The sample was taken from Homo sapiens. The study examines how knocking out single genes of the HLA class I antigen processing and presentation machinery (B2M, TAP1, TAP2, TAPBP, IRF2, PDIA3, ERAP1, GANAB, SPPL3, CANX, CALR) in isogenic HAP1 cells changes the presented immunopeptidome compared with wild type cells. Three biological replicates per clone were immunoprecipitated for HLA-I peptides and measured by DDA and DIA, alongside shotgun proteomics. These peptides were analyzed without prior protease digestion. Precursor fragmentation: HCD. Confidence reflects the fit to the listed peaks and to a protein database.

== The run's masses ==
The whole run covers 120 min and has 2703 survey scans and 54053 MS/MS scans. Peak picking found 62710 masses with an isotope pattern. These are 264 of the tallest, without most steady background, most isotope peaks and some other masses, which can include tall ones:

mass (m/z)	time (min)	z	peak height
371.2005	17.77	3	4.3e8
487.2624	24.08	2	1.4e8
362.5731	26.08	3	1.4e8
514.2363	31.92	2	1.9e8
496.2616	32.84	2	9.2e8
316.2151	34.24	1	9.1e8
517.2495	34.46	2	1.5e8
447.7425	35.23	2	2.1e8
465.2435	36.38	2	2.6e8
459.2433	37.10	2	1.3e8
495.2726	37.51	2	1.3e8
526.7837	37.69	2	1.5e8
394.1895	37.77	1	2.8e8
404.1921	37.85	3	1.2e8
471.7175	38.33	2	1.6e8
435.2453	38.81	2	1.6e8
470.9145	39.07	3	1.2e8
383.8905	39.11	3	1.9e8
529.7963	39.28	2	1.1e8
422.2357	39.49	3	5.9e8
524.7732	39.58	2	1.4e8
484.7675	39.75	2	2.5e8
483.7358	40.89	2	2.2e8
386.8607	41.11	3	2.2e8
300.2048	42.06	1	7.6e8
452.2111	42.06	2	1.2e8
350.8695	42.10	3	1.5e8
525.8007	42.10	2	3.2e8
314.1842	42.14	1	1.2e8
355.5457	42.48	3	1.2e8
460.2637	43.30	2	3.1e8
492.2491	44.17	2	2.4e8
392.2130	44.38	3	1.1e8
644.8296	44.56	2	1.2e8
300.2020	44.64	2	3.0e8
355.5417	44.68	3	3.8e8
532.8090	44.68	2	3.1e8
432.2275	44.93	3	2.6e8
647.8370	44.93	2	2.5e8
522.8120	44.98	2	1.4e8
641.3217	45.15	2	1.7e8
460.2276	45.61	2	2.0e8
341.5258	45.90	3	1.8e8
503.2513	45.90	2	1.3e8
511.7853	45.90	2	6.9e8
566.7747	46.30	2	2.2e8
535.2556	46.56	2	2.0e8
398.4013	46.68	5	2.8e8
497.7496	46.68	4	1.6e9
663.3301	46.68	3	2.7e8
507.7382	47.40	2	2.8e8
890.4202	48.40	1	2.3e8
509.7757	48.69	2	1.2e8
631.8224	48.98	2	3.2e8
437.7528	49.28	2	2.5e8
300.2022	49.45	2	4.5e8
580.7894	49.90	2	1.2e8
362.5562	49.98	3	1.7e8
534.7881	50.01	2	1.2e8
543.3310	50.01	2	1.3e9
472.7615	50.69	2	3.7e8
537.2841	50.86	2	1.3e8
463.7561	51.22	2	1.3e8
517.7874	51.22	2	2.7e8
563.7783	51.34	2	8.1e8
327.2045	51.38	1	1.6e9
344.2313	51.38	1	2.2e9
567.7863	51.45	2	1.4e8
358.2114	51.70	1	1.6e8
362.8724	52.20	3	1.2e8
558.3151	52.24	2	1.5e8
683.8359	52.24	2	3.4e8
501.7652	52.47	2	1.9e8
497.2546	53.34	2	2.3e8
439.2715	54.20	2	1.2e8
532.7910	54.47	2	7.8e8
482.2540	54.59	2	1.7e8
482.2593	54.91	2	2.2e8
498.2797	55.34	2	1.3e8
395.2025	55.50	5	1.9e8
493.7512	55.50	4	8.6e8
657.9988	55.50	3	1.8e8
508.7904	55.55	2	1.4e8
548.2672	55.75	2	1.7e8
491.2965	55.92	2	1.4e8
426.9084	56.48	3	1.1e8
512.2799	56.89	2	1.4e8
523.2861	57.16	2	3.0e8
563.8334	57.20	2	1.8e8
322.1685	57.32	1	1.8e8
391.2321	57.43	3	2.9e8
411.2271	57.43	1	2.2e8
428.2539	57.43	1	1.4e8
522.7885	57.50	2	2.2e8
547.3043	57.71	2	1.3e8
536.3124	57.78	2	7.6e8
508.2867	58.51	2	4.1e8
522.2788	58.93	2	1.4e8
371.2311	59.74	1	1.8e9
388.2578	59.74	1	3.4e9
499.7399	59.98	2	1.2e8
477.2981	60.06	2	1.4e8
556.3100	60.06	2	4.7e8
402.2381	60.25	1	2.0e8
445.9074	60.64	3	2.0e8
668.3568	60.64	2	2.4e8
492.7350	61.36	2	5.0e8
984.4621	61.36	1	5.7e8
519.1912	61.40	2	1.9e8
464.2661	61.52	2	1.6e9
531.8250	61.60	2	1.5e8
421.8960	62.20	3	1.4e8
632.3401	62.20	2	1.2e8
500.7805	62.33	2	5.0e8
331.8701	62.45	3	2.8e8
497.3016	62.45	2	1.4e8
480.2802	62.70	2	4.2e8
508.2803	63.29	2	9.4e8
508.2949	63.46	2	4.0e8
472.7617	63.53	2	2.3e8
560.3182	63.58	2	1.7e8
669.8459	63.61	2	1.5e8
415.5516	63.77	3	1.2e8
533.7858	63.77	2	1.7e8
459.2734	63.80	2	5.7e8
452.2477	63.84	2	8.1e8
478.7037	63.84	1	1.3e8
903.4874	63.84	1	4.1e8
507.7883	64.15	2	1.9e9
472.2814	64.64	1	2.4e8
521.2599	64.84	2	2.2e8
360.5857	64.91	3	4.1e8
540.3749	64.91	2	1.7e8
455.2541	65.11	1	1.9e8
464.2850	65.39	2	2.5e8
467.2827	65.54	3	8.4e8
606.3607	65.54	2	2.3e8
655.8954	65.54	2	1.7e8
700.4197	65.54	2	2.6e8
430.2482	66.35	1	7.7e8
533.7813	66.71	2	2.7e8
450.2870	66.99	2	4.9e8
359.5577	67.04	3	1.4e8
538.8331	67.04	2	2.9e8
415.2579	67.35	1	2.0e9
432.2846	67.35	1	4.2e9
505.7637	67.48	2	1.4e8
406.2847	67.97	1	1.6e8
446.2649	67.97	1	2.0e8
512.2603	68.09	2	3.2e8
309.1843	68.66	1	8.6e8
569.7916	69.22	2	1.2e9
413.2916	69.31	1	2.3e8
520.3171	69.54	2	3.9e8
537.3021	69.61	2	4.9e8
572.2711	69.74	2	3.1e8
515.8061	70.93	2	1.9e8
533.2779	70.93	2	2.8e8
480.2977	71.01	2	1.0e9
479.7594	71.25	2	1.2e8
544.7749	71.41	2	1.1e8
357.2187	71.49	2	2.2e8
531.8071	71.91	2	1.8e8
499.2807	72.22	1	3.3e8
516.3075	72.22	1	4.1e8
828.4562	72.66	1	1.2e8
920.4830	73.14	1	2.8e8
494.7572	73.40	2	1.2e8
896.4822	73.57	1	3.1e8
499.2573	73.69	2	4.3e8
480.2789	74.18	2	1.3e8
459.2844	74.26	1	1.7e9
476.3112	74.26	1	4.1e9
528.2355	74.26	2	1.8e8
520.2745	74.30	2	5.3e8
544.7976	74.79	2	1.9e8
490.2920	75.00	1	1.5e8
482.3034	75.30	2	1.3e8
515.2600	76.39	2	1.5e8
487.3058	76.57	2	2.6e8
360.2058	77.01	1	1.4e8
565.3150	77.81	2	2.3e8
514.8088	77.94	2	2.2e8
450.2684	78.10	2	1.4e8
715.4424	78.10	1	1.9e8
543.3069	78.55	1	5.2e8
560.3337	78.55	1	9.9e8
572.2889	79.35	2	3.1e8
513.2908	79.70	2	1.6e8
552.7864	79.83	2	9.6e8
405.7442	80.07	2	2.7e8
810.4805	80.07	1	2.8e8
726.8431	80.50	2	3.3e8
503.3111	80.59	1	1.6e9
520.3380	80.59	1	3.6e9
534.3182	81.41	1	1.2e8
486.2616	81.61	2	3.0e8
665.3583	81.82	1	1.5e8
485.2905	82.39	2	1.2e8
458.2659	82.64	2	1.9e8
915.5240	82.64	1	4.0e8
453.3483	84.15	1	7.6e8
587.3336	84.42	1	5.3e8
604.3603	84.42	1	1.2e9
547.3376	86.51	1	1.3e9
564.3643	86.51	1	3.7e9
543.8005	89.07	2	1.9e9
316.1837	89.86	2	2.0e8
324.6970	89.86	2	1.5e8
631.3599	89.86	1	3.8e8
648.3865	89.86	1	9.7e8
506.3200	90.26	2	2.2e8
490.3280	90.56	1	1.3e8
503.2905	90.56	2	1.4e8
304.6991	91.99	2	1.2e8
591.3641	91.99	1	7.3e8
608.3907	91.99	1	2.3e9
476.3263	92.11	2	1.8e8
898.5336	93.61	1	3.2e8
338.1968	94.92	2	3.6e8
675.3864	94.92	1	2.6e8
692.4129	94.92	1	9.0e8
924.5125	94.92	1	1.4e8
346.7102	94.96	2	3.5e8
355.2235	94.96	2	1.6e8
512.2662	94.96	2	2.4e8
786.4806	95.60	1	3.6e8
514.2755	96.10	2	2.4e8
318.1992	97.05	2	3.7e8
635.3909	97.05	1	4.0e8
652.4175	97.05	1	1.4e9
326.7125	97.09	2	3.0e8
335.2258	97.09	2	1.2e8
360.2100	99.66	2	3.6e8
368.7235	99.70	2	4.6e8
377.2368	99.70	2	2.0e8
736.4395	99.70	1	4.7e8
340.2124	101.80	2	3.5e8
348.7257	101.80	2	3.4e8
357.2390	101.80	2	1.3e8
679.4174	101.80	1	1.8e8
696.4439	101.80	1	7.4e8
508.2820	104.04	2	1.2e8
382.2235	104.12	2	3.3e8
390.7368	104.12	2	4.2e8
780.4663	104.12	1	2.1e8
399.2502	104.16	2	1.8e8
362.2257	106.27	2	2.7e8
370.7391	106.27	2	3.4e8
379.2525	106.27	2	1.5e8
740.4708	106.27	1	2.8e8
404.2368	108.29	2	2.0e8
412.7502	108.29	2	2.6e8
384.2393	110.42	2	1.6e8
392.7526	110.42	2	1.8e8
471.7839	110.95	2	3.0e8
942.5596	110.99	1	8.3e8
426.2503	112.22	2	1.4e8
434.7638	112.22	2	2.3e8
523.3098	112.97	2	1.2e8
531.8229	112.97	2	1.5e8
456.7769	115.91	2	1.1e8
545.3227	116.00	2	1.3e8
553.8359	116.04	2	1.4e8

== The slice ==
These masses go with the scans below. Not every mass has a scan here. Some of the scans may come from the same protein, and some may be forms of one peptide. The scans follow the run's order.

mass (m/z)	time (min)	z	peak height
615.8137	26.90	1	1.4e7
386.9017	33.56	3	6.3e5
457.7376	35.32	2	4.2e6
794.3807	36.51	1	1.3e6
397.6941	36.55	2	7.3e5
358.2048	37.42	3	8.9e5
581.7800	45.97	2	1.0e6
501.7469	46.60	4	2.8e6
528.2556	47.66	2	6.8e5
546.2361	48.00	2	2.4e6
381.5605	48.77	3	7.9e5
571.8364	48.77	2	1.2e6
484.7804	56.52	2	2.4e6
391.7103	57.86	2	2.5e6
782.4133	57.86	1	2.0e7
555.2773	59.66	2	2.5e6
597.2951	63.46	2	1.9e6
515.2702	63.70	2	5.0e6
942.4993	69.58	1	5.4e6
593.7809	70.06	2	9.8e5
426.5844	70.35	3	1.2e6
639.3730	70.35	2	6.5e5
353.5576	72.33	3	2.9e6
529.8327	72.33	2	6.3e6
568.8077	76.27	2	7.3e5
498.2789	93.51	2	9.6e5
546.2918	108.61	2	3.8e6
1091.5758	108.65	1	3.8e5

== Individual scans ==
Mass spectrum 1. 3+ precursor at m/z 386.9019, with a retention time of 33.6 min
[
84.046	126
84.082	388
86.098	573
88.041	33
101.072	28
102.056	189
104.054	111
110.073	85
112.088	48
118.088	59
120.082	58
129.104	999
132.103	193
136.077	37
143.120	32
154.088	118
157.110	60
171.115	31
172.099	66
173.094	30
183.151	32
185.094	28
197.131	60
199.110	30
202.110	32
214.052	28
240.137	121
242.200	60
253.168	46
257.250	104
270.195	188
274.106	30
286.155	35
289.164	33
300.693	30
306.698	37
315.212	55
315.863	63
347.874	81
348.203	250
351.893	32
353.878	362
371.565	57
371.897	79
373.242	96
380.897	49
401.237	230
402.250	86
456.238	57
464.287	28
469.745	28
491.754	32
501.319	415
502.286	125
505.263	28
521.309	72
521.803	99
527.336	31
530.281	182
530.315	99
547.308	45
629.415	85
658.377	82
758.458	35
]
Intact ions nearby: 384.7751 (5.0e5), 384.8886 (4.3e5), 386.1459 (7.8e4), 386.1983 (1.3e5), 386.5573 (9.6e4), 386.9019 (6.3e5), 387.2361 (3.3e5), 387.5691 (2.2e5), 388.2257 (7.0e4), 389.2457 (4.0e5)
Candidate sequences:
#1 RIMEKIRNV	almost certain, 99%
Source protein: Schlafen family member 5 (SLFN5, Q08AF3)
Annotation:
mz,ion
84.05,E-H2O immonium
84.08,K-NH3 immonium
86.10,L/I immonium
102.06,E immonium
104.05,M immonium
112.09,R-NH3 immonium
118.09,y1
242.20,a2
253.17,b2-NH3
270.20,b2
306.70,y5-NH3^2
315.21,y5^2
373.24,a3
380.90,precursor-H2O^3
401.24,b3
464.29,b7^2
501.32,y4
502.29,a4
521.31,b8^2
527.34,internal EKIR
530.28,b4
629.42,y5
658.38,b5
758.46,y6

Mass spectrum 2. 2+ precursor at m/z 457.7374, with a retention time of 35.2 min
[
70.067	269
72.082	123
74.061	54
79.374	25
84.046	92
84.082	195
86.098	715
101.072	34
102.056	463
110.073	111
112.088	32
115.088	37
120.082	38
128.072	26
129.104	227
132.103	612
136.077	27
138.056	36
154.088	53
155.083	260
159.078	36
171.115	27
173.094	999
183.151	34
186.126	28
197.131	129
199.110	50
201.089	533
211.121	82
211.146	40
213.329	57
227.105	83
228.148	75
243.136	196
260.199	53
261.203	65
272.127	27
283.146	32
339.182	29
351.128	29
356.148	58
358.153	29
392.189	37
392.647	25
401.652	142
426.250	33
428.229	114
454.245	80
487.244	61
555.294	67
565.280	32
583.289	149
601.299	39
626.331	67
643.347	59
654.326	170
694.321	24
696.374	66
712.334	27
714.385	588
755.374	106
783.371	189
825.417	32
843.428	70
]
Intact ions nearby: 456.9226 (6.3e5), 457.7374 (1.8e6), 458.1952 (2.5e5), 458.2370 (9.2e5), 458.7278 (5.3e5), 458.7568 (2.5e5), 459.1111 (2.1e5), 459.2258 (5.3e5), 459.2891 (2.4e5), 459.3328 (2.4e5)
Candidate sequences:
#1 AEARPEEL	almost certain, 99%
Source protein: Fas-activated serine/threonine kinase (FASTK, Q14296)
Annotation:
mz,ion
70.07,P immonium
84.05,E-H2O immonium
86.10,L/I immonium
102.06,E immonium
112.09,R-NH3 immonium
132.10,y1
173.09,a2
199.11,internal PE-CO
201.09,b2
227.11,internal PE
228.15,internal AR
243.14,y2-H2O
272.13,b3
356.15,internal PEE
392.19,b7^2
428.23,b4
454.25,internal EARP
487.24,y4
626.33,a6
643.35,y5
654.33,b6
696.37,y6-H2O
714.39,y6
755.37,a7
783.37,b7
825.42,y7-H2O
843.43,y7

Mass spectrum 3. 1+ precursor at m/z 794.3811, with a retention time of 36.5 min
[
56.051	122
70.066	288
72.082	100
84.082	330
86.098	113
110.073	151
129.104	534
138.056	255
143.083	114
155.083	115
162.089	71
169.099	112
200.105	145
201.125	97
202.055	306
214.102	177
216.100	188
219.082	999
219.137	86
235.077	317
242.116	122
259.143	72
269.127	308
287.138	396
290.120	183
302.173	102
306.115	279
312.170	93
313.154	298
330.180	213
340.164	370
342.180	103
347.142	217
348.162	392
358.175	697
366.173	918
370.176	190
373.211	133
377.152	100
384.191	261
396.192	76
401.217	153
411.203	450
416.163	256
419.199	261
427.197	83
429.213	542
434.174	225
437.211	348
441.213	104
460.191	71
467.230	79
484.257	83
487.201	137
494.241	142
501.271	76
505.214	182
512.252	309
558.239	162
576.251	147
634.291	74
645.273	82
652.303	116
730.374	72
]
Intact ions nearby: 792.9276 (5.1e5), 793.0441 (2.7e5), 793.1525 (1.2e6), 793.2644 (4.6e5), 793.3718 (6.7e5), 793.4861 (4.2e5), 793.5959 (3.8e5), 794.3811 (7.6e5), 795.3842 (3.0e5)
Candidate sequences:
#1 AASGAAM(ox)SL	almost certain, 99%
Source protein: Amino acid transporter heavy chain SLC3A2 (SLC3A2, P08195)
Annotation:
mz,ion
86.10,L/I immonium
143.08,b2
200.11,internal GAA
201.13,y2-H2O
216.10,internal ASG
219.14,y2
259.14,a4
269.13,b4-H2O
287.14,b4
290.12,internal AAM(ox)
302.17,y3-CH4SO
306.12,internal AM(ox)S
330.18,a5
340.16,b5-H2O
347.14,internal GAAM(ox)
348.16,y3-H2O
358.18,b5
366.17,y3
373.21,y4-CH4SO
377.15,internal AAM(ox)S
401.22,a6
411.20,b6-H2O
419.20,y4-H2O
429.21,b6
437.21,y4
501.27,y6-CH4SO
512.25,b7-CH4SO
558.24,b7-H2O
576.25,b7
634.29,y7-H2O
645.27,b8-H2O
652.30,y7
730.37,precursor-CH4SO

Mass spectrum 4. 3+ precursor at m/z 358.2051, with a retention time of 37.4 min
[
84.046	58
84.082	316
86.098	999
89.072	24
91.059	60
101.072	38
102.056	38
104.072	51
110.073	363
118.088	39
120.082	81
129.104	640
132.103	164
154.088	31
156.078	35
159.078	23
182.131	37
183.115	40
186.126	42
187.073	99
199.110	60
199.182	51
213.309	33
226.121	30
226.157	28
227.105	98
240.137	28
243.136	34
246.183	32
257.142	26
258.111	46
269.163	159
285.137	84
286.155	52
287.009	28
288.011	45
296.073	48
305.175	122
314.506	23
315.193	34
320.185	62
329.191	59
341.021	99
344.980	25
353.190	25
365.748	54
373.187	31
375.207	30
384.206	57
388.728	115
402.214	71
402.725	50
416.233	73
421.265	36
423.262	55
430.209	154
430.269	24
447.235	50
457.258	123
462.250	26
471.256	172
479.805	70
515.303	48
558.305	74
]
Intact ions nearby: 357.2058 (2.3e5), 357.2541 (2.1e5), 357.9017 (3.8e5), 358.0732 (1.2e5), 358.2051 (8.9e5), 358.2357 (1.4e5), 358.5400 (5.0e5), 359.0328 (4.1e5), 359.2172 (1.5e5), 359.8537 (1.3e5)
Candidate sequences:
#1 RESGKVFHL	almost certain, 99%
Source protein: Zinc finger protein 117 (ZNF117, Q03924)
Annotation:
mz,ion
84.05,E-H2O immonium
84.08,K-NH3 immonium
86.10,L/I immonium
102.06,E immonium
110.07,H immonium
120.08,F immonium
132.10,y1
186.13,internal GK
257.14,internal FH-CO
269.16,y2
285.14,internal FH
286.16,b2
320.19,b6-H2O^2
329.19,b6^2
373.19,b3
384.21,internal VFH
402.21,a4
402.73,b7^2
416.23,y3
430.21,b4
462.25,b8-H2O^2
471.26,b8^2
515.30,y4
558.31,b5

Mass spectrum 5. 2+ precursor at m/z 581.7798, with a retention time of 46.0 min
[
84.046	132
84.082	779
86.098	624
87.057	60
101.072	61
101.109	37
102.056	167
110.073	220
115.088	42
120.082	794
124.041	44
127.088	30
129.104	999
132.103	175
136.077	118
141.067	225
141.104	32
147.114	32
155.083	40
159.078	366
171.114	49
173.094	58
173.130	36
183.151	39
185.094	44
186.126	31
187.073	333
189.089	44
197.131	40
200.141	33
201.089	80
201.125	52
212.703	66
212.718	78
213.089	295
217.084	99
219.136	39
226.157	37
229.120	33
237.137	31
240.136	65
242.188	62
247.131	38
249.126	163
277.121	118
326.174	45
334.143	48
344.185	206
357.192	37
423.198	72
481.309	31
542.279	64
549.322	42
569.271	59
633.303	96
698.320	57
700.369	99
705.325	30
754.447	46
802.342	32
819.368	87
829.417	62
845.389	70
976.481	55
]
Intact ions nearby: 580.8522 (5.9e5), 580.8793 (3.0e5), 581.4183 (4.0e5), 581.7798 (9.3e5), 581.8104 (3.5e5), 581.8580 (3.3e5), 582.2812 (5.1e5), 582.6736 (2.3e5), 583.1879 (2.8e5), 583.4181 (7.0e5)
Candidate sequences:
#1 GEFEKNNPDL	almost certain, 99%
Source protein: Deoxyribonuclease TATDN1 (TATDN1, Q6P1N9)
Annotation:
mz,ion
84.05,E-H2O immonium
84.08,K-NH3 immonium
86.10,L/I immonium
87.06,N immonium
101.11,K immonium
102.06,E immonium
120.08,F immonium
132.10,y1
159.08,a2
187.07,b2
229.12,y2-H2O
247.13,y2
326.17,y3-H2O
334.14,b3
344.19,y3
357.19,internal KNN
700.37,y6
705.33,b6
802.34,b7-NH3
819.37,b7
829.42,y7
976.48,y8

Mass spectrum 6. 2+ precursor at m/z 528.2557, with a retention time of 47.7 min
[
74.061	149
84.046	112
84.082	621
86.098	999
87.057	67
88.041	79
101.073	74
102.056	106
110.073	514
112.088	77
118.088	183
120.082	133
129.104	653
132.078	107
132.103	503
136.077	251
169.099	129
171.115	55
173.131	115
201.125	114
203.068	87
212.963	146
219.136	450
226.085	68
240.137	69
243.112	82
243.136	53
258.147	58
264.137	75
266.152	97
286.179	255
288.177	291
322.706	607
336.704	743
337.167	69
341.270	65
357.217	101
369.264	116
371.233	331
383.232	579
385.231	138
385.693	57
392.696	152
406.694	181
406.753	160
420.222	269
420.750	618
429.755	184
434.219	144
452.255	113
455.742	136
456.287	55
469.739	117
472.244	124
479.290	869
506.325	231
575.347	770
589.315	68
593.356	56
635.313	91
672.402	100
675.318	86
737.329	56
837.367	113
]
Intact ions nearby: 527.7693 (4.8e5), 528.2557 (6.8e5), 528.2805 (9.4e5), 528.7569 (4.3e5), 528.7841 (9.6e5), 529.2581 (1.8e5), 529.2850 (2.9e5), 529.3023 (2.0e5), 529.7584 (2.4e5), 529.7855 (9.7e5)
Candidate sequences:
#1 KEVDYSDSL	almost certain, 99%
Source protein: SWI/SNF-related matrix-associated actin-dependent regulator of chromatin subfamily A member 4 (SMARCA4, P51532)
Annotation:
mz,ion
84.05,E-H2O immonium
84.08,K-NH3 immonium
86.10,L/I immonium
88.04,D immonium
102.06,E immonium
132.10,y1
136.08,Y immonium
201.13,y2-H2O
219.14,y2
240.14,b2-H2O
258.15,b2
357.22,b3
472.24,b4
635.31,b5
837.37,b7

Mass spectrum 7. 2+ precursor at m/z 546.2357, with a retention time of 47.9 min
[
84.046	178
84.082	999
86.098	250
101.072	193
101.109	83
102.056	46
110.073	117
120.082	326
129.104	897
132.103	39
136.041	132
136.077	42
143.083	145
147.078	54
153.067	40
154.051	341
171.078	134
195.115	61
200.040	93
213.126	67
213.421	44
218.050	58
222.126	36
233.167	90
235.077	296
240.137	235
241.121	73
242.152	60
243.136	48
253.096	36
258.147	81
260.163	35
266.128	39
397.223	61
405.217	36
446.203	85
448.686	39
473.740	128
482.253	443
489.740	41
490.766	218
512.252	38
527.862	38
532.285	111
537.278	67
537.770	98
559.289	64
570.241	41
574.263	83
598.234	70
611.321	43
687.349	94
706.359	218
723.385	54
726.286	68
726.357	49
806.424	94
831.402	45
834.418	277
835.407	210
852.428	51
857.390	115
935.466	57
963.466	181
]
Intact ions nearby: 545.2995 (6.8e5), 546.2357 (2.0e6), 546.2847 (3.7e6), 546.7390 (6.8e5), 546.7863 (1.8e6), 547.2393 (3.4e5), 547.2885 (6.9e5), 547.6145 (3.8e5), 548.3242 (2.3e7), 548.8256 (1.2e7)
Candidate sequences:
#1 SM(ox)MDVDHQI	highly likely, 90%
Source protein: T-complex protein 1 subunit epsilon (CCT5, P48643)
Annotation:
mz,ion
84.05,Q-NH3 immonium
86.10,L/I immonium
101.07,Q immonium
110.07,H immonium
132.10,y1
171.08,b2-CH4SO
235.08,b2
242.15,y2-H2O
243.14,y2-NH3
260.16,y2
397.22,y3
512.25,y4
611.32,y5
857.39,y7

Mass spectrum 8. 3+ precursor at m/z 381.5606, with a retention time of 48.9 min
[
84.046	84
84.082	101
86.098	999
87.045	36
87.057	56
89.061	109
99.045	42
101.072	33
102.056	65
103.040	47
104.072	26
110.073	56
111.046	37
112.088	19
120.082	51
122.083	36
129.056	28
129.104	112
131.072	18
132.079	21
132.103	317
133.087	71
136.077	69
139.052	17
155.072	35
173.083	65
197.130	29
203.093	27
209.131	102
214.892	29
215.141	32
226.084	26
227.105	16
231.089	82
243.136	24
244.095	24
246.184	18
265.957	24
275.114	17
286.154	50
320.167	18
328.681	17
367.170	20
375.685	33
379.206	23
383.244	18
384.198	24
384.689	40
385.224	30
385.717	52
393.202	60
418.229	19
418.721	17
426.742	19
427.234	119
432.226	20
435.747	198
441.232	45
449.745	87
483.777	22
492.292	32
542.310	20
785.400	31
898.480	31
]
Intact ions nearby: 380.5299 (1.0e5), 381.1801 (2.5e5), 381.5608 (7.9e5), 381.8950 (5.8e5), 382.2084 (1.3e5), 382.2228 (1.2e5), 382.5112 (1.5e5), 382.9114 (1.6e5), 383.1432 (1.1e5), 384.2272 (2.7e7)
Candidate sequences:
#1 REKQNEIIL	almost certain, 99%
Source protein: Schlafen family member 5 (SLFN5, Q08AF3)
Annotation:
mz,ion
84.05,E-H2O immonium
84.08,K-NH3 immonium
86.10,L/I immonium
87.06,N immonium
101.07,Q immonium
102.06,E immonium
112.09,R-NH3 immonium
132.10,y1
215.14,internal EI-CO
226.08,internal NE-H2O
243.14,internal EI
244.10,internal NE
286.15,b2
320.17,b5-NH3^2
328.68,b5^2
384.20,b6-H2O^2
384.69,b6-NH3^2
393.20,b6^2
441.23,b7-NH3^2
449.75,b7^2
542.31,b4
785.40,b6
898.48,b7

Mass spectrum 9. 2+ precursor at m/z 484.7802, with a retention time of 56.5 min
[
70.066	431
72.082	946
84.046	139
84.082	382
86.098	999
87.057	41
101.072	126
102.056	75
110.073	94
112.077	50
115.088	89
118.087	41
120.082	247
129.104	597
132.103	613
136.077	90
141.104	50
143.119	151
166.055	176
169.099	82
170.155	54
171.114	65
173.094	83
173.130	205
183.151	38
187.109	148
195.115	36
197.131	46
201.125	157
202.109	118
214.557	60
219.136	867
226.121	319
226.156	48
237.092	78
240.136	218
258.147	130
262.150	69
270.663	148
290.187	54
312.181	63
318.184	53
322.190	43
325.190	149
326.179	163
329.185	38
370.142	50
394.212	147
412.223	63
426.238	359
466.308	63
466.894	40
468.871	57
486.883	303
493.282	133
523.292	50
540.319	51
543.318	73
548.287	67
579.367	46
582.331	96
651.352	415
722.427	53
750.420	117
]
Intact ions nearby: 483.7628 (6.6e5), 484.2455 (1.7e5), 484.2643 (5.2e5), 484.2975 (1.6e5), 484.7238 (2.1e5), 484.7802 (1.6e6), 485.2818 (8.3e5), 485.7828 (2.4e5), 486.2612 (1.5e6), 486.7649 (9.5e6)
Candidate sequences:
#1 KEPAPQVSL	almost certain, 99%
Source protein: Helicase ARIP4 (RAD54L2, Q9Y4B4)
Annotation:
mz,ion
70.07,P immonium
72.08,V immonium
84.05,E-H2O immonium
84.08,K-NH3 immonium
86.10,L/I immonium
101.07,Q immonium
102.06,E immonium
132.10,y1
141.10,internal PA-CO
169.10,internal PA
187.11,internal VS
201.13,y2-H2O
219.14,y2
226.12,internal PQ
240.14,b2-H2O
258.15,b2
262.15,b5^2
325.19,internal PQV
326.18,b6^2
394.21,internal PAPQ
412.22,internal PQVS
426.24,b4
493.28,internal PAPQV
523.29,b5
543.32,y5
651.35,b6
722.43,a7
750.42,b7

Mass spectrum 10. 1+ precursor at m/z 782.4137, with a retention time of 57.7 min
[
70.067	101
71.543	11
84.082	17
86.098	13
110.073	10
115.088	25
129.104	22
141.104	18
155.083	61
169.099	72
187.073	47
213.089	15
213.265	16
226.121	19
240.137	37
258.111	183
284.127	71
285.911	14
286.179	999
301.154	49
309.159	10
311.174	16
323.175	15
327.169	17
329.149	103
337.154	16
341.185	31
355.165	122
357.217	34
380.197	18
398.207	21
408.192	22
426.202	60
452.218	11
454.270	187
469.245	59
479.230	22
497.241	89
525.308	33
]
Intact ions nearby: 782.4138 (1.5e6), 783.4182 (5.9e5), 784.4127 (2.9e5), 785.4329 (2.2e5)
Candidate sequences:
#1 GEAAPAPGL	almost certain, 98%
Source protein: Doublesex- and mab-3-related transcription factor A2 (DMRTA2, Q96SC8)
Annotation:
mz,ion
70.07,P immonium
86.10,L/I immonium
141.10,internal AP-CO
155.08,internal PG
169.10,internal AP
187.07,b2
226.12,internal APG
240.14,internal AAP
258.11,b3
286.18,y3
301.15,a4
311.17,internal AAPA
323.18,internal PAPG
329.15,b4
357.22,y4
398.21,a5
408.19,b5-H2O
426.20,b5
454.27,y5
469.25,a6
479.23,b6-H2O
497.24,b6
525.31,y6

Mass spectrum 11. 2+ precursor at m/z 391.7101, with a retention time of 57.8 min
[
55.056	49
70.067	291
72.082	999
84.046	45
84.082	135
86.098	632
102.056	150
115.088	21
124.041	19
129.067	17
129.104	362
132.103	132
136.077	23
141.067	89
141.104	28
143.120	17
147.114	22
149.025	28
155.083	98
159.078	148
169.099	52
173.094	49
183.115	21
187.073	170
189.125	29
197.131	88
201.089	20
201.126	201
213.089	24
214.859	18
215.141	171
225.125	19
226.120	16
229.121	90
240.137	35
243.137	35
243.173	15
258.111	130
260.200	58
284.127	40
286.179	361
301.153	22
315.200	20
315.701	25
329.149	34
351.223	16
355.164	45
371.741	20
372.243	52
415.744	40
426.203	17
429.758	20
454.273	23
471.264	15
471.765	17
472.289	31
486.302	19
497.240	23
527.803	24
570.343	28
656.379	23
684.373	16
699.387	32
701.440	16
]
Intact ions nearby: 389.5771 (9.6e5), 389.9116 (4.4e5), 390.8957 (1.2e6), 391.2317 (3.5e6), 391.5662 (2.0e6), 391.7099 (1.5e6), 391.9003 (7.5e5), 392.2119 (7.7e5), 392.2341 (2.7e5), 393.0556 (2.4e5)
The same neutral mass as scan 10, in a different charge state and at about the same time. The peaks in common include scan 10's b2, b3, b4, b5, b6, y3 and y5.
Candidate sequences:
#1 GEAAPAPGL	highly likely, 95%
Source protein: Doublesex- and mab-3-related transcription factor A2 (DMRTA2, Q96SC8)
Annotation:
mz,ion
70.07,P immonium
84.05,E-H2O immonium
86.10,L/I immonium
102.06,E immonium
132.10,y1
159.08,a2
187.07,b2
189.13,y2
226.12,internal APG
240.14,internal AAP
258.11,b3
286.18,y3
301.15,a4
329.15,b4
426.20,b5
454.27,y5
497.24,b6

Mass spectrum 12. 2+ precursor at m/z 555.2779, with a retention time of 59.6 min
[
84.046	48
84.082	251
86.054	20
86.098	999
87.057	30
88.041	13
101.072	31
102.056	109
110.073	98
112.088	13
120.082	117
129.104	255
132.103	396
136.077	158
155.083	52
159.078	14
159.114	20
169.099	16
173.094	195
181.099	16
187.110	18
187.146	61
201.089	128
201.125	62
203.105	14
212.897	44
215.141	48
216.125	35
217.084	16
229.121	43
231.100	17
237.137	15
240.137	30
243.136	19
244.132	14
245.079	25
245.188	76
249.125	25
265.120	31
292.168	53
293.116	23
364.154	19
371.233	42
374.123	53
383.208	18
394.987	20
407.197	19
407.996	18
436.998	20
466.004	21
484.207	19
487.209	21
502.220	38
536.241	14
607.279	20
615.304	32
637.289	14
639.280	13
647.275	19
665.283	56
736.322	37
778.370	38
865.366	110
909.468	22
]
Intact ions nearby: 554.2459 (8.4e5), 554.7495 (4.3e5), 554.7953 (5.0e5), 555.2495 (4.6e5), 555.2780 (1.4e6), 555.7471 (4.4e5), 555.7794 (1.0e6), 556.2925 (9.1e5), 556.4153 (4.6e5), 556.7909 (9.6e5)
Candidate sequences:
#1 AEYKDEELL	almost certain, 98%
Source protein: DNA-binding protein SATB2 (SATB2, Q9UPW6)
Annotation:
mz,ion
84.05,E-H2O immonium
84.08,K-NH3 immonium
86.10,L/I immonium
88.04,D immonium
102.06,E immonium
132.10,y1
136.08,Y immonium
173.09,a2
201.09,b2
215.14,internal EL-CO
217.08,internal DE-CO
243.14,internal EL
244.13,internal KD
245.08,internal DE
245.19,y2
265.12,internal EY-CO
292.17,internal YK
293.12,internal EY
364.15,b3
374.12,internal DEE
407.20,internal YKD
487.21,internal DEEL
502.22,internal KDEE
536.24,internal EYKD
607.28,b5
736.32,b6
865.37,b7
909.47,y7

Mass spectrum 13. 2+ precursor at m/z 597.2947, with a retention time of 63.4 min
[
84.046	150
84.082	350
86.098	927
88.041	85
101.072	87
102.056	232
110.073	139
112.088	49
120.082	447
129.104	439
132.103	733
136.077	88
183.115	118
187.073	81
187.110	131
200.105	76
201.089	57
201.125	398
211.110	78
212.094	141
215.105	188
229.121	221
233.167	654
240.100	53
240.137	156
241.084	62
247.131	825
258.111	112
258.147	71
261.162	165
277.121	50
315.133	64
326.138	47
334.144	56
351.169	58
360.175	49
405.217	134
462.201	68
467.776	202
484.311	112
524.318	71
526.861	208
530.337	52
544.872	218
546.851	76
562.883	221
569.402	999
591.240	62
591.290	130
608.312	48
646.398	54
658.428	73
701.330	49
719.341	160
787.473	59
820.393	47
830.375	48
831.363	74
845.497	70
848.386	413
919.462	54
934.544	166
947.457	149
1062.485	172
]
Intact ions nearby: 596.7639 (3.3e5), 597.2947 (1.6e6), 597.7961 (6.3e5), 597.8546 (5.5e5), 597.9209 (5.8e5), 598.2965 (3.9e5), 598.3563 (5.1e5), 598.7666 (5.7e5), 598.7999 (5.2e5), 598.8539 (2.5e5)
Candidate sequences:
#1 KEFGEQEVDL	almost certain, 99%
Source protein: Lysine-specific demethylase 3A (KDM3A, Q9Y4C1)
Annotation:
mz,ion
84.05,E-H2O immonium
84.08,K-NH3 immonium
86.10,L/I immonium
88.04,D immonium
101.07,Q immonium
102.06,E immonium
120.08,F immonium
132.10,y1
187.07,internal GE
187.11,internal VD-CO
215.11,internal VD
229.12,y2-H2O
240.10,internal EQ-H2O
240.14,b2-H2O
247.13,y2
258.11,internal EQ
258.15,b2
277.12,internal EF
315.13,internal GEQ
334.14,internal EFG
351.17,b6-H2O^2
360.18,b6^2
405.22,b3
462.20,internal FGEQ
701.33,b6-H2O
719.34,b6
820.39,a7
830.38,b7-H2O
831.36,b7-NH3
848.39,b7
919.46,a8
947.46,b8
1062.49,b9

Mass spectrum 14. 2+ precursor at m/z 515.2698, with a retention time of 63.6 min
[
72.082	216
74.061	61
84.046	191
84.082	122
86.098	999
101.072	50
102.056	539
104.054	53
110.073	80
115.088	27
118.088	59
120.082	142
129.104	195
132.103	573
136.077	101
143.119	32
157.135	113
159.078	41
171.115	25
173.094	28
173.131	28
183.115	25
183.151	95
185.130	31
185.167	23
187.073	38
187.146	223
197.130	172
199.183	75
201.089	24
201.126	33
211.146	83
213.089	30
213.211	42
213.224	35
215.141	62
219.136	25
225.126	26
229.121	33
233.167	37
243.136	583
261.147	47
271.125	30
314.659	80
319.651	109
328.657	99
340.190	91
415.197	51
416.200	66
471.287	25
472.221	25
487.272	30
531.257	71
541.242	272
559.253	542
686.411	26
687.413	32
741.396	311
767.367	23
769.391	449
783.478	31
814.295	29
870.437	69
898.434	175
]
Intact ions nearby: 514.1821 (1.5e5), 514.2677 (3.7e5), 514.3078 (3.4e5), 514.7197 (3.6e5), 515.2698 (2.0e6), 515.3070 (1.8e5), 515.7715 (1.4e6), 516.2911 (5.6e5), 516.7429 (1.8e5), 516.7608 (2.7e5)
Candidate sequences:
#1 REEGSPLEL	almost certain, 99%
Source protein: Amino acid transporter heavy chain SLC3A2 (SLC3A2, P08195)
Annotation:
mz,ion
84.05,E-H2O immonium
86.10,L/I immonium
102.06,E immonium
132.10,y1
159.08,internal EG-CO
183.15,internal PL-CO
187.07,internal EG
211.15,internal PL
243.14,y2-H2O
261.15,y2
271.13,b5-H2O^2
319.65,b6-H2O^2
328.66,b6^2
340.19,internal PLE
415.20,b3
471.29,y4
472.22,b4
531.26,a5
541.24,b5-H2O
559.25,b5
741.40,a7
769.39,b7
870.44,a8
898.43,b8

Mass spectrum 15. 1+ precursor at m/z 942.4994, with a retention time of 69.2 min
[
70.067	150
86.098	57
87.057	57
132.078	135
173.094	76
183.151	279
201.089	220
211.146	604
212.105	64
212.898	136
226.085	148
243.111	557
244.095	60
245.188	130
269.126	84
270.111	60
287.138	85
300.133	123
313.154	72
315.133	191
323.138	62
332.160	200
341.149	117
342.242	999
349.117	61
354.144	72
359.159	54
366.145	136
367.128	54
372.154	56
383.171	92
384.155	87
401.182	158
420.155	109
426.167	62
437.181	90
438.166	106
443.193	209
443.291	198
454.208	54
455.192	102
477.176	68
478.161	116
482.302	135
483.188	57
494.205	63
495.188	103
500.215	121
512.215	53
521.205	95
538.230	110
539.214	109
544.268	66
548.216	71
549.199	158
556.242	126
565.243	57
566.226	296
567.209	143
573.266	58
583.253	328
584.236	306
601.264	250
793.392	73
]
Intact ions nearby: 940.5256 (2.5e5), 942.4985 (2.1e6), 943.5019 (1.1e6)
Candidate sequences:
#1 AENQGTPLL	almost certain, 99%
Source protein: ADP-ribosylation factor-like protein 4C (ARL4C, P56559)
Annotation:
mz,ion
70.07,P immonium
86.10,L/I immonium
87.06,N immonium
173.09,a2
201.09,b2
245.19,y2
287.14,a3
300.13,internal NQG
315.13,b3
342.24,y3
354.14,internal ENQ-H2O
372.15,internal ENQ
401.18,internal NQGT
426.17,b4-NH3
443.19,b4
443.29,y4
482.30,y5-H2O
483.19,b5-NH3
500.22,b5
573.27,a6
583.25,b6-H2O
584.24,b6-NH3
601.26,b6
793.39,b8-H2O

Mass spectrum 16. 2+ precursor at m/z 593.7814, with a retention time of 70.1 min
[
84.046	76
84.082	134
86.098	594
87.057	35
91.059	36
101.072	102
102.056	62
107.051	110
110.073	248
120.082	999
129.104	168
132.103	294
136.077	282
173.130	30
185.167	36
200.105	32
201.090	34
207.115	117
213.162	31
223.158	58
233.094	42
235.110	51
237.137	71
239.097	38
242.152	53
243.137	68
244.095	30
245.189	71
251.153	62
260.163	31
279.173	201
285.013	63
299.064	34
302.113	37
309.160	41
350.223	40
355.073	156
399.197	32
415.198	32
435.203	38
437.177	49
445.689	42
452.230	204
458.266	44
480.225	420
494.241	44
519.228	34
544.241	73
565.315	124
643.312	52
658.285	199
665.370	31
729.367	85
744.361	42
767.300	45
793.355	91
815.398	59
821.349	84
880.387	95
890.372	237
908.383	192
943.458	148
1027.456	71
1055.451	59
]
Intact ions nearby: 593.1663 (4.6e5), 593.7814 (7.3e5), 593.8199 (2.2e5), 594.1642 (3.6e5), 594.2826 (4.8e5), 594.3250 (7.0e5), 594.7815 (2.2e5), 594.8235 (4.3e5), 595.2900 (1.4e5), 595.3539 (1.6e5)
Candidate sequences:
#1 REEENYSFL	almost certain, 99%
Source protein: Mediator of RNA polymerase II transcription subunit 9 (MED9, Q9NWA0)
Annotation:
mz,ion
84.05,E-H2O immonium
86.10,L/I immonium
87.06,N immonium
102.06,E immonium
120.08,F immonium
132.10,y1
136.08,Y immonium
207.12,internal SF-CO
235.11,internal SF
244.10,internal EN
279.17,y2
415.20,b3
445.69,b7-H2O^2
519.23,b8-H2O^2
544.24,b4
643.31,y5
658.29,b5
793.36,a6
821.35,b6
880.39,a7
890.37,b7-H2O
908.38,b7
1027.46,a8
1055.45,b8

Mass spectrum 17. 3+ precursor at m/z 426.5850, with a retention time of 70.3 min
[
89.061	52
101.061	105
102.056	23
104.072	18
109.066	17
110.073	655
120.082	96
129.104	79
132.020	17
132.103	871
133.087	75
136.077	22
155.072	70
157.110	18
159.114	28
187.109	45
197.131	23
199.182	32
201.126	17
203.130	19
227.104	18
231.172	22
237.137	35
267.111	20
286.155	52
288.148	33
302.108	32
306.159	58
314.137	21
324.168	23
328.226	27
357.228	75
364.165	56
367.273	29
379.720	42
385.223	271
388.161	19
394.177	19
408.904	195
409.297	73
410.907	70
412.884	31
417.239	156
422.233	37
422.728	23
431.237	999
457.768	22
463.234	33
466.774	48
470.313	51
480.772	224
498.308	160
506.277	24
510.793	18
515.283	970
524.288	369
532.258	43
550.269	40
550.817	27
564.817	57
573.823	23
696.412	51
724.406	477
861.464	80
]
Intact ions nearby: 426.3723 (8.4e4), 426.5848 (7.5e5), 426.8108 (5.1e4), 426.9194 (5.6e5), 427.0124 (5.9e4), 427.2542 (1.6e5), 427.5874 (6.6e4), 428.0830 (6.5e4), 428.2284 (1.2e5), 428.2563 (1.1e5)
Candidate sequences:
#1 REVLPEHVSVL	almost certain, 99%
Source protein: EPM2A-interacting protein 1 (EPM2AIP1, Q7L775)
Annotation:
mz,ion
102.06,E immonium
110.07,H immonium
132.10,y1
159.11,internal VS-CO
187.11,internal VS
227.10,internal PE
231.17,y2
237.14,internal HV
267.11,internal EH
286.16,b2
306.16,internal HVS-H2O
324.17,internal HVS
357.23,a3
364.17,internal PEH
385.22,b3
422.23,b7-H2O^2
422.73,b7-NH3^2
431.24,b7^2
463.23,internal PEHV
470.31,a4
480.77,b8^2
498.31,b4
515.28,b9-H2O^2
524.29,b9^2
550.27,internal PEHVS
564.82,b10-H2O^2
573.82,b10^2
696.41,a6
724.41,b6
861.46,b7

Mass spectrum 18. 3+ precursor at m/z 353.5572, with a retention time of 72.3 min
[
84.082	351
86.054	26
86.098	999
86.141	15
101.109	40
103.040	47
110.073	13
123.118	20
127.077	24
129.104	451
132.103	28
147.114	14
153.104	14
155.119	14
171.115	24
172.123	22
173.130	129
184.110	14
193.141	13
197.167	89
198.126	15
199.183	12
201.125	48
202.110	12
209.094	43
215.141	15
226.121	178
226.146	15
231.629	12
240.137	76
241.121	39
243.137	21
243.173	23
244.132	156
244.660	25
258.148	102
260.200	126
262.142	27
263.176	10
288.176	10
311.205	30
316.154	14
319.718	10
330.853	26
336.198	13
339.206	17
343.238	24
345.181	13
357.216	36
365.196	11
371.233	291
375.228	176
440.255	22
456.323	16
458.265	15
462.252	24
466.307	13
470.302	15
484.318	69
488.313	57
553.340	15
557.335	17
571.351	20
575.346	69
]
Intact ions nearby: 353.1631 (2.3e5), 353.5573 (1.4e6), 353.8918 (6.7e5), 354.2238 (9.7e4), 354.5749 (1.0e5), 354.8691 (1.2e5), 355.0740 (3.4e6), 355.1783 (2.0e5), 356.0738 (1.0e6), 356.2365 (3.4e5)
Candidate sequences:
#1 KEILSLDKL	almost certain, 99%
Source protein: Cyclin-G2 (CCNG2, Q16589)
Annotation:
mz,ion
84.08,K-NH3 immonium
86.10,L/I immonium
101.11,a1
132.10,y1
173.13,internal LS-CO
201.13,internal LS
215.14,internal EI-CO
240.14,b2-H2O
241.12,b2-NH3
243.14,internal EI
243.17,y2-NH3
244.13,internal DK
244.66,y4^2
258.15,b2
260.20,y2
288.18,y5^2
316.15,internal SLD
343.24,a3
357.22,y3-H2O
371.23,b3
375.23,y3
456.32,a4
466.31,b4-H2O
470.30,y4-H2O
484.32,b4
488.31,y4
553.34,b5-H2O
557.34,y5-H2O
571.35,b5
575.35,y5

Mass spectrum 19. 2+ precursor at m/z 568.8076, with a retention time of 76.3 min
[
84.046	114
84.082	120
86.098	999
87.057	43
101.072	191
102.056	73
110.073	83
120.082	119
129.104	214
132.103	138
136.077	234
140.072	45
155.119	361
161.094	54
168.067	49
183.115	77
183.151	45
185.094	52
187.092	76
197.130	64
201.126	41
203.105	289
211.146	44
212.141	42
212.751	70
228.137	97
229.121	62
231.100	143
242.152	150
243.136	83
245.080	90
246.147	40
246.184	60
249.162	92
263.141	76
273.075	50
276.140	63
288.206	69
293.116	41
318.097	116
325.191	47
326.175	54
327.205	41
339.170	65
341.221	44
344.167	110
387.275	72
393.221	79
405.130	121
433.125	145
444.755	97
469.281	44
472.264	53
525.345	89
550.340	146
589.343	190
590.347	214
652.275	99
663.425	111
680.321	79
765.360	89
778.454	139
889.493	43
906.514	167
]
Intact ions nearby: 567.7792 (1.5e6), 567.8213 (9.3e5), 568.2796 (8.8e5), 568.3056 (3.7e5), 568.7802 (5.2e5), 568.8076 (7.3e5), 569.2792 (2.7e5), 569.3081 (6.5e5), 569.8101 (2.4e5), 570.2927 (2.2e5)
Candidate sequences:
#1 TEQDLYVRL	almost certain, 99%
Source protein: Transcription factor COE2 (EBF2, Q9HAK2) (or a close relative)
Annotation:
mz,ion
84.05,E-H2O immonium
86.10,L/I immonium
101.07,Q immonium
102.06,E immonium
132.10,y1
136.08,Y immonium
203.11,a2
231.10,b2
288.21,y2
387.28,y3
444.76,y7-H2O^2
550.34,y4
663.43,y5
778.45,y6
889.49,y7-NH3
906.51,y7

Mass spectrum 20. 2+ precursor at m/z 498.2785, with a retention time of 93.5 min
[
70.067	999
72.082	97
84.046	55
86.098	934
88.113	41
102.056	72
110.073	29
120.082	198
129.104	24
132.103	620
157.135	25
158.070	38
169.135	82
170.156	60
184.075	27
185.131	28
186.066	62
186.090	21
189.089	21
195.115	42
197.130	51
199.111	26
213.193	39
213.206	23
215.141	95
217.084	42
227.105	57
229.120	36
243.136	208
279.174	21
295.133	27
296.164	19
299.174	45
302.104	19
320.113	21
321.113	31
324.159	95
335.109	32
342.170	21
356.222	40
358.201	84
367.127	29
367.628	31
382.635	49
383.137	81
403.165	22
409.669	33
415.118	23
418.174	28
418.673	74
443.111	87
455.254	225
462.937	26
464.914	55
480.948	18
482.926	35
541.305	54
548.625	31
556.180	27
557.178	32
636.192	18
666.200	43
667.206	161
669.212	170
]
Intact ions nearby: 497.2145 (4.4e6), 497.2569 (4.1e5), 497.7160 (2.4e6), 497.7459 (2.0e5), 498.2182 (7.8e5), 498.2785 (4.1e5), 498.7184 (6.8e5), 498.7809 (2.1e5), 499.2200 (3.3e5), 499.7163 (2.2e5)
Candidate sequences:
#1 LEIANPPEL	almost certain, 99%
Source protein: Lysine-specific demethylase 3A (KDM3A, Q9Y4C1)
Annotation:
mz,ion
70.07,P immonium
84.05,E-H2O immonium
86.10,L/I immonium
102.06,E immonium
132.10,y1
157.14,internal IA-CO
185.13,internal IA
186.09,internal AN
195.12,internal PP
199.11,internal PE-CO
215.14,a2
227.11,internal PE
243.14,b2
299.17,internal IAN
324.16,internal PPE
356.22,b3
358.20,y3
455.25,y4
541.31,b5

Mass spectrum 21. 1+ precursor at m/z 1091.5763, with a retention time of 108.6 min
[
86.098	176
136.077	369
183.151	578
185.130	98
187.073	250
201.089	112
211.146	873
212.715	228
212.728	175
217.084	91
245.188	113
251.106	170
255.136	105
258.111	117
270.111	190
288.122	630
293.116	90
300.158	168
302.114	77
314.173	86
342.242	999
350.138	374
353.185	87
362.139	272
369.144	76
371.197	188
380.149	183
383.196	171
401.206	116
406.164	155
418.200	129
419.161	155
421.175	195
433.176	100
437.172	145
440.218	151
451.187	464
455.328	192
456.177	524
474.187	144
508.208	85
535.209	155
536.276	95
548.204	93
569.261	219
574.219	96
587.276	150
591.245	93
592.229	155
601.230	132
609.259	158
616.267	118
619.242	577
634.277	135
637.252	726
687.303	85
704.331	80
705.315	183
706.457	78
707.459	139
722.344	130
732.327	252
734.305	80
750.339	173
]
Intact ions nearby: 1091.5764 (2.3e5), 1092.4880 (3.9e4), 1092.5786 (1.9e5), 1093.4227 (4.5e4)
Candidate sequences:
#1 GEYSEAIPIL	almost certain, 99%
Source protein: Peptidyl-prolyl cis-trans isomerase FKBP8 (FKBP8, Q14318)
Annotation:
mz,ion
86.10,L/I immonium
136.08,Y immonium
187.07,b2
245.19,y2
270.11,internal SEA-H2O
288.12,internal SEA
314.17,internal EAI
342.24,y3
350.14,b3
362.14,internal EYS-H2O
380.15,internal EYS
401.21,internal SEAI
437.17,b4
451.19,internal YSEA
455.33,y4
548.20,b5-H2O
609.26,a6
619.24,b6-H2O
637.25,b6
722.34,a7
732.33,b7-H2O
750.34,b7

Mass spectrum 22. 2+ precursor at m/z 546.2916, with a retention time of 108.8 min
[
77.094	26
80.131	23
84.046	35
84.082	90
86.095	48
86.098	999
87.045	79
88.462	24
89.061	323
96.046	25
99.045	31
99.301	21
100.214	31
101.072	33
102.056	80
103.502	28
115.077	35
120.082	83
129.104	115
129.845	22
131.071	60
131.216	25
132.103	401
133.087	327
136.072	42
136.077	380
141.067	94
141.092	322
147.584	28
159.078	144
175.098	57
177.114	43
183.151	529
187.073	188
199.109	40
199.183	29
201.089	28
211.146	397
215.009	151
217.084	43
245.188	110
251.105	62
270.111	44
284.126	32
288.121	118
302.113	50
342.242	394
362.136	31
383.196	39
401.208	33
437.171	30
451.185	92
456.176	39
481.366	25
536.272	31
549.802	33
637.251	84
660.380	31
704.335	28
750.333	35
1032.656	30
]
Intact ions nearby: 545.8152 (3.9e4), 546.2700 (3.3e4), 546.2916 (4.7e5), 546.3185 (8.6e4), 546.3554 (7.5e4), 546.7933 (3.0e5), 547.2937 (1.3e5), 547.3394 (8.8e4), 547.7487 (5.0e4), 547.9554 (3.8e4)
The same neutral mass as scan 21, in a different charge state and at about the same time. Shared peaks include that scan's b2, b4, b6, b7, y2 and y3.
Candidate sequences:
#1 GEYSEAIPIL	almost certain, 99%
Source protein: Peptidyl-prolyl cis-trans isomerase FKBP8 (FKBP8, Q14318)
Annotation:
mz,ion
84.05,E-H2O immonium
86.10,L/I immonium
102.06,E immonium
132.10,y1
136.08,Y immonium
159.08,a2
183.15,internal IP-CO
187.07,b2
201.09,internal EA
211.15,internal IP
217.08,internal SE
245.19,y2
251.11,internal YS
270.11,internal SEA-H2O
288.12,internal SEA
342.24,y3
401.21,internal SEAI
437.17,b4
451.19,internal YSEA
637.25,b6
750.33,b7

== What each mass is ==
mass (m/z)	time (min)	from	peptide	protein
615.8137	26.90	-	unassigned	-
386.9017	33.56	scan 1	RIMEKIRNV	SLFN5
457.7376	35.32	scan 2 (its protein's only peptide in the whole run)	AEARPEEL	FASTK (rests on one peptide)
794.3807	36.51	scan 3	AASGAAM(ox)SL	SLC3A2
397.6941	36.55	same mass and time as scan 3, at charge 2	AASGAAM(ox)SL	SLC3A2
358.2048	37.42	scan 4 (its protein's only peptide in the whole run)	RESGKVFHL	ZNF117 (rests on one peptide)
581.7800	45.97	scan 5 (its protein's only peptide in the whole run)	GEFEKNNPDL	TATDN1 (rests on one peptide)
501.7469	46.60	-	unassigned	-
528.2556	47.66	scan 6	KEVDYSDSL	SMARCA4
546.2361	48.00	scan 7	SM(ox)MDVDHQI	CCT5
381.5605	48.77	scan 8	REKQNEIIL	SLFN5
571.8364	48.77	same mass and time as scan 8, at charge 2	REKQNEIIL	SLFN5
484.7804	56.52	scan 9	KEPAPQVSL	RAD54L2
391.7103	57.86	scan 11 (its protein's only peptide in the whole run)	GEAAPAPGL	DMRTA2 (rests on one peptide)
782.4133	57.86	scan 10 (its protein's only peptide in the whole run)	GEAAPAPGL	DMRTA2 (rests on one peptide)
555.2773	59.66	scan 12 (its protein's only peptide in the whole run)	AEYKDEELL	SATB2 (rests on one peptide)
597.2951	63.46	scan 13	KEFGEQEVDL	KDM3A
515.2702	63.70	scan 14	REEGSPLEL	SLC3A2
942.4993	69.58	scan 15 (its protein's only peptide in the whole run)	AENQGTPLL	ARL4C (rests on one peptide)
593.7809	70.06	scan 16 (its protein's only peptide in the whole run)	REEENYSFL	MED9 (rests on one peptide)
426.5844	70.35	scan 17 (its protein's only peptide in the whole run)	REVLPEHVSVL	EPM2AIP1 (rests on one peptide)
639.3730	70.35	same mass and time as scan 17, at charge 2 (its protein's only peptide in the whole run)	REVLPEHVSVL	EPM2AIP1 (rests on one peptide)
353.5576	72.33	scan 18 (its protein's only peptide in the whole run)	KEILSLDKL	CCNG2 (rests on one peptide)
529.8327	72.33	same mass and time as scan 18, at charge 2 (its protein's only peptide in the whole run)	KEILSLDKL	CCNG2 (rests on one peptide)
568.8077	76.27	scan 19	TEQDLYVRL	EBF2 (or a close relative)
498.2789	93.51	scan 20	LEIANPPEL	KDM3A
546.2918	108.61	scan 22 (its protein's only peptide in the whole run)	GEYSEAIPIL	FKBP8 (rests on one peptide)
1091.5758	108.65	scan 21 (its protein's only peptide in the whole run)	GEYSEAIPIL	FKBP8 (rests on one peptide)

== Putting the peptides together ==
- Scans 1 and 8: 2 peptides of Schlafen family member 5 (SLFN5, Q08AF3). These scans cover residues 36-44 and 590-598 of its 891 residues.
- Scans 3 and 14: 2 peptides of Amino acid transporter heavy chain SLC3A2 (SLC3A2, P08195). These scans cover residues 127-135 and 603-611 of its 630 residues.
- Scans 13 and 20: 2 peptides of Lysine-specific demethylase 3A (KDM3A, Q9Y4C1). These scans cover residues 428-436 and 997-1006 of its 1321 residues.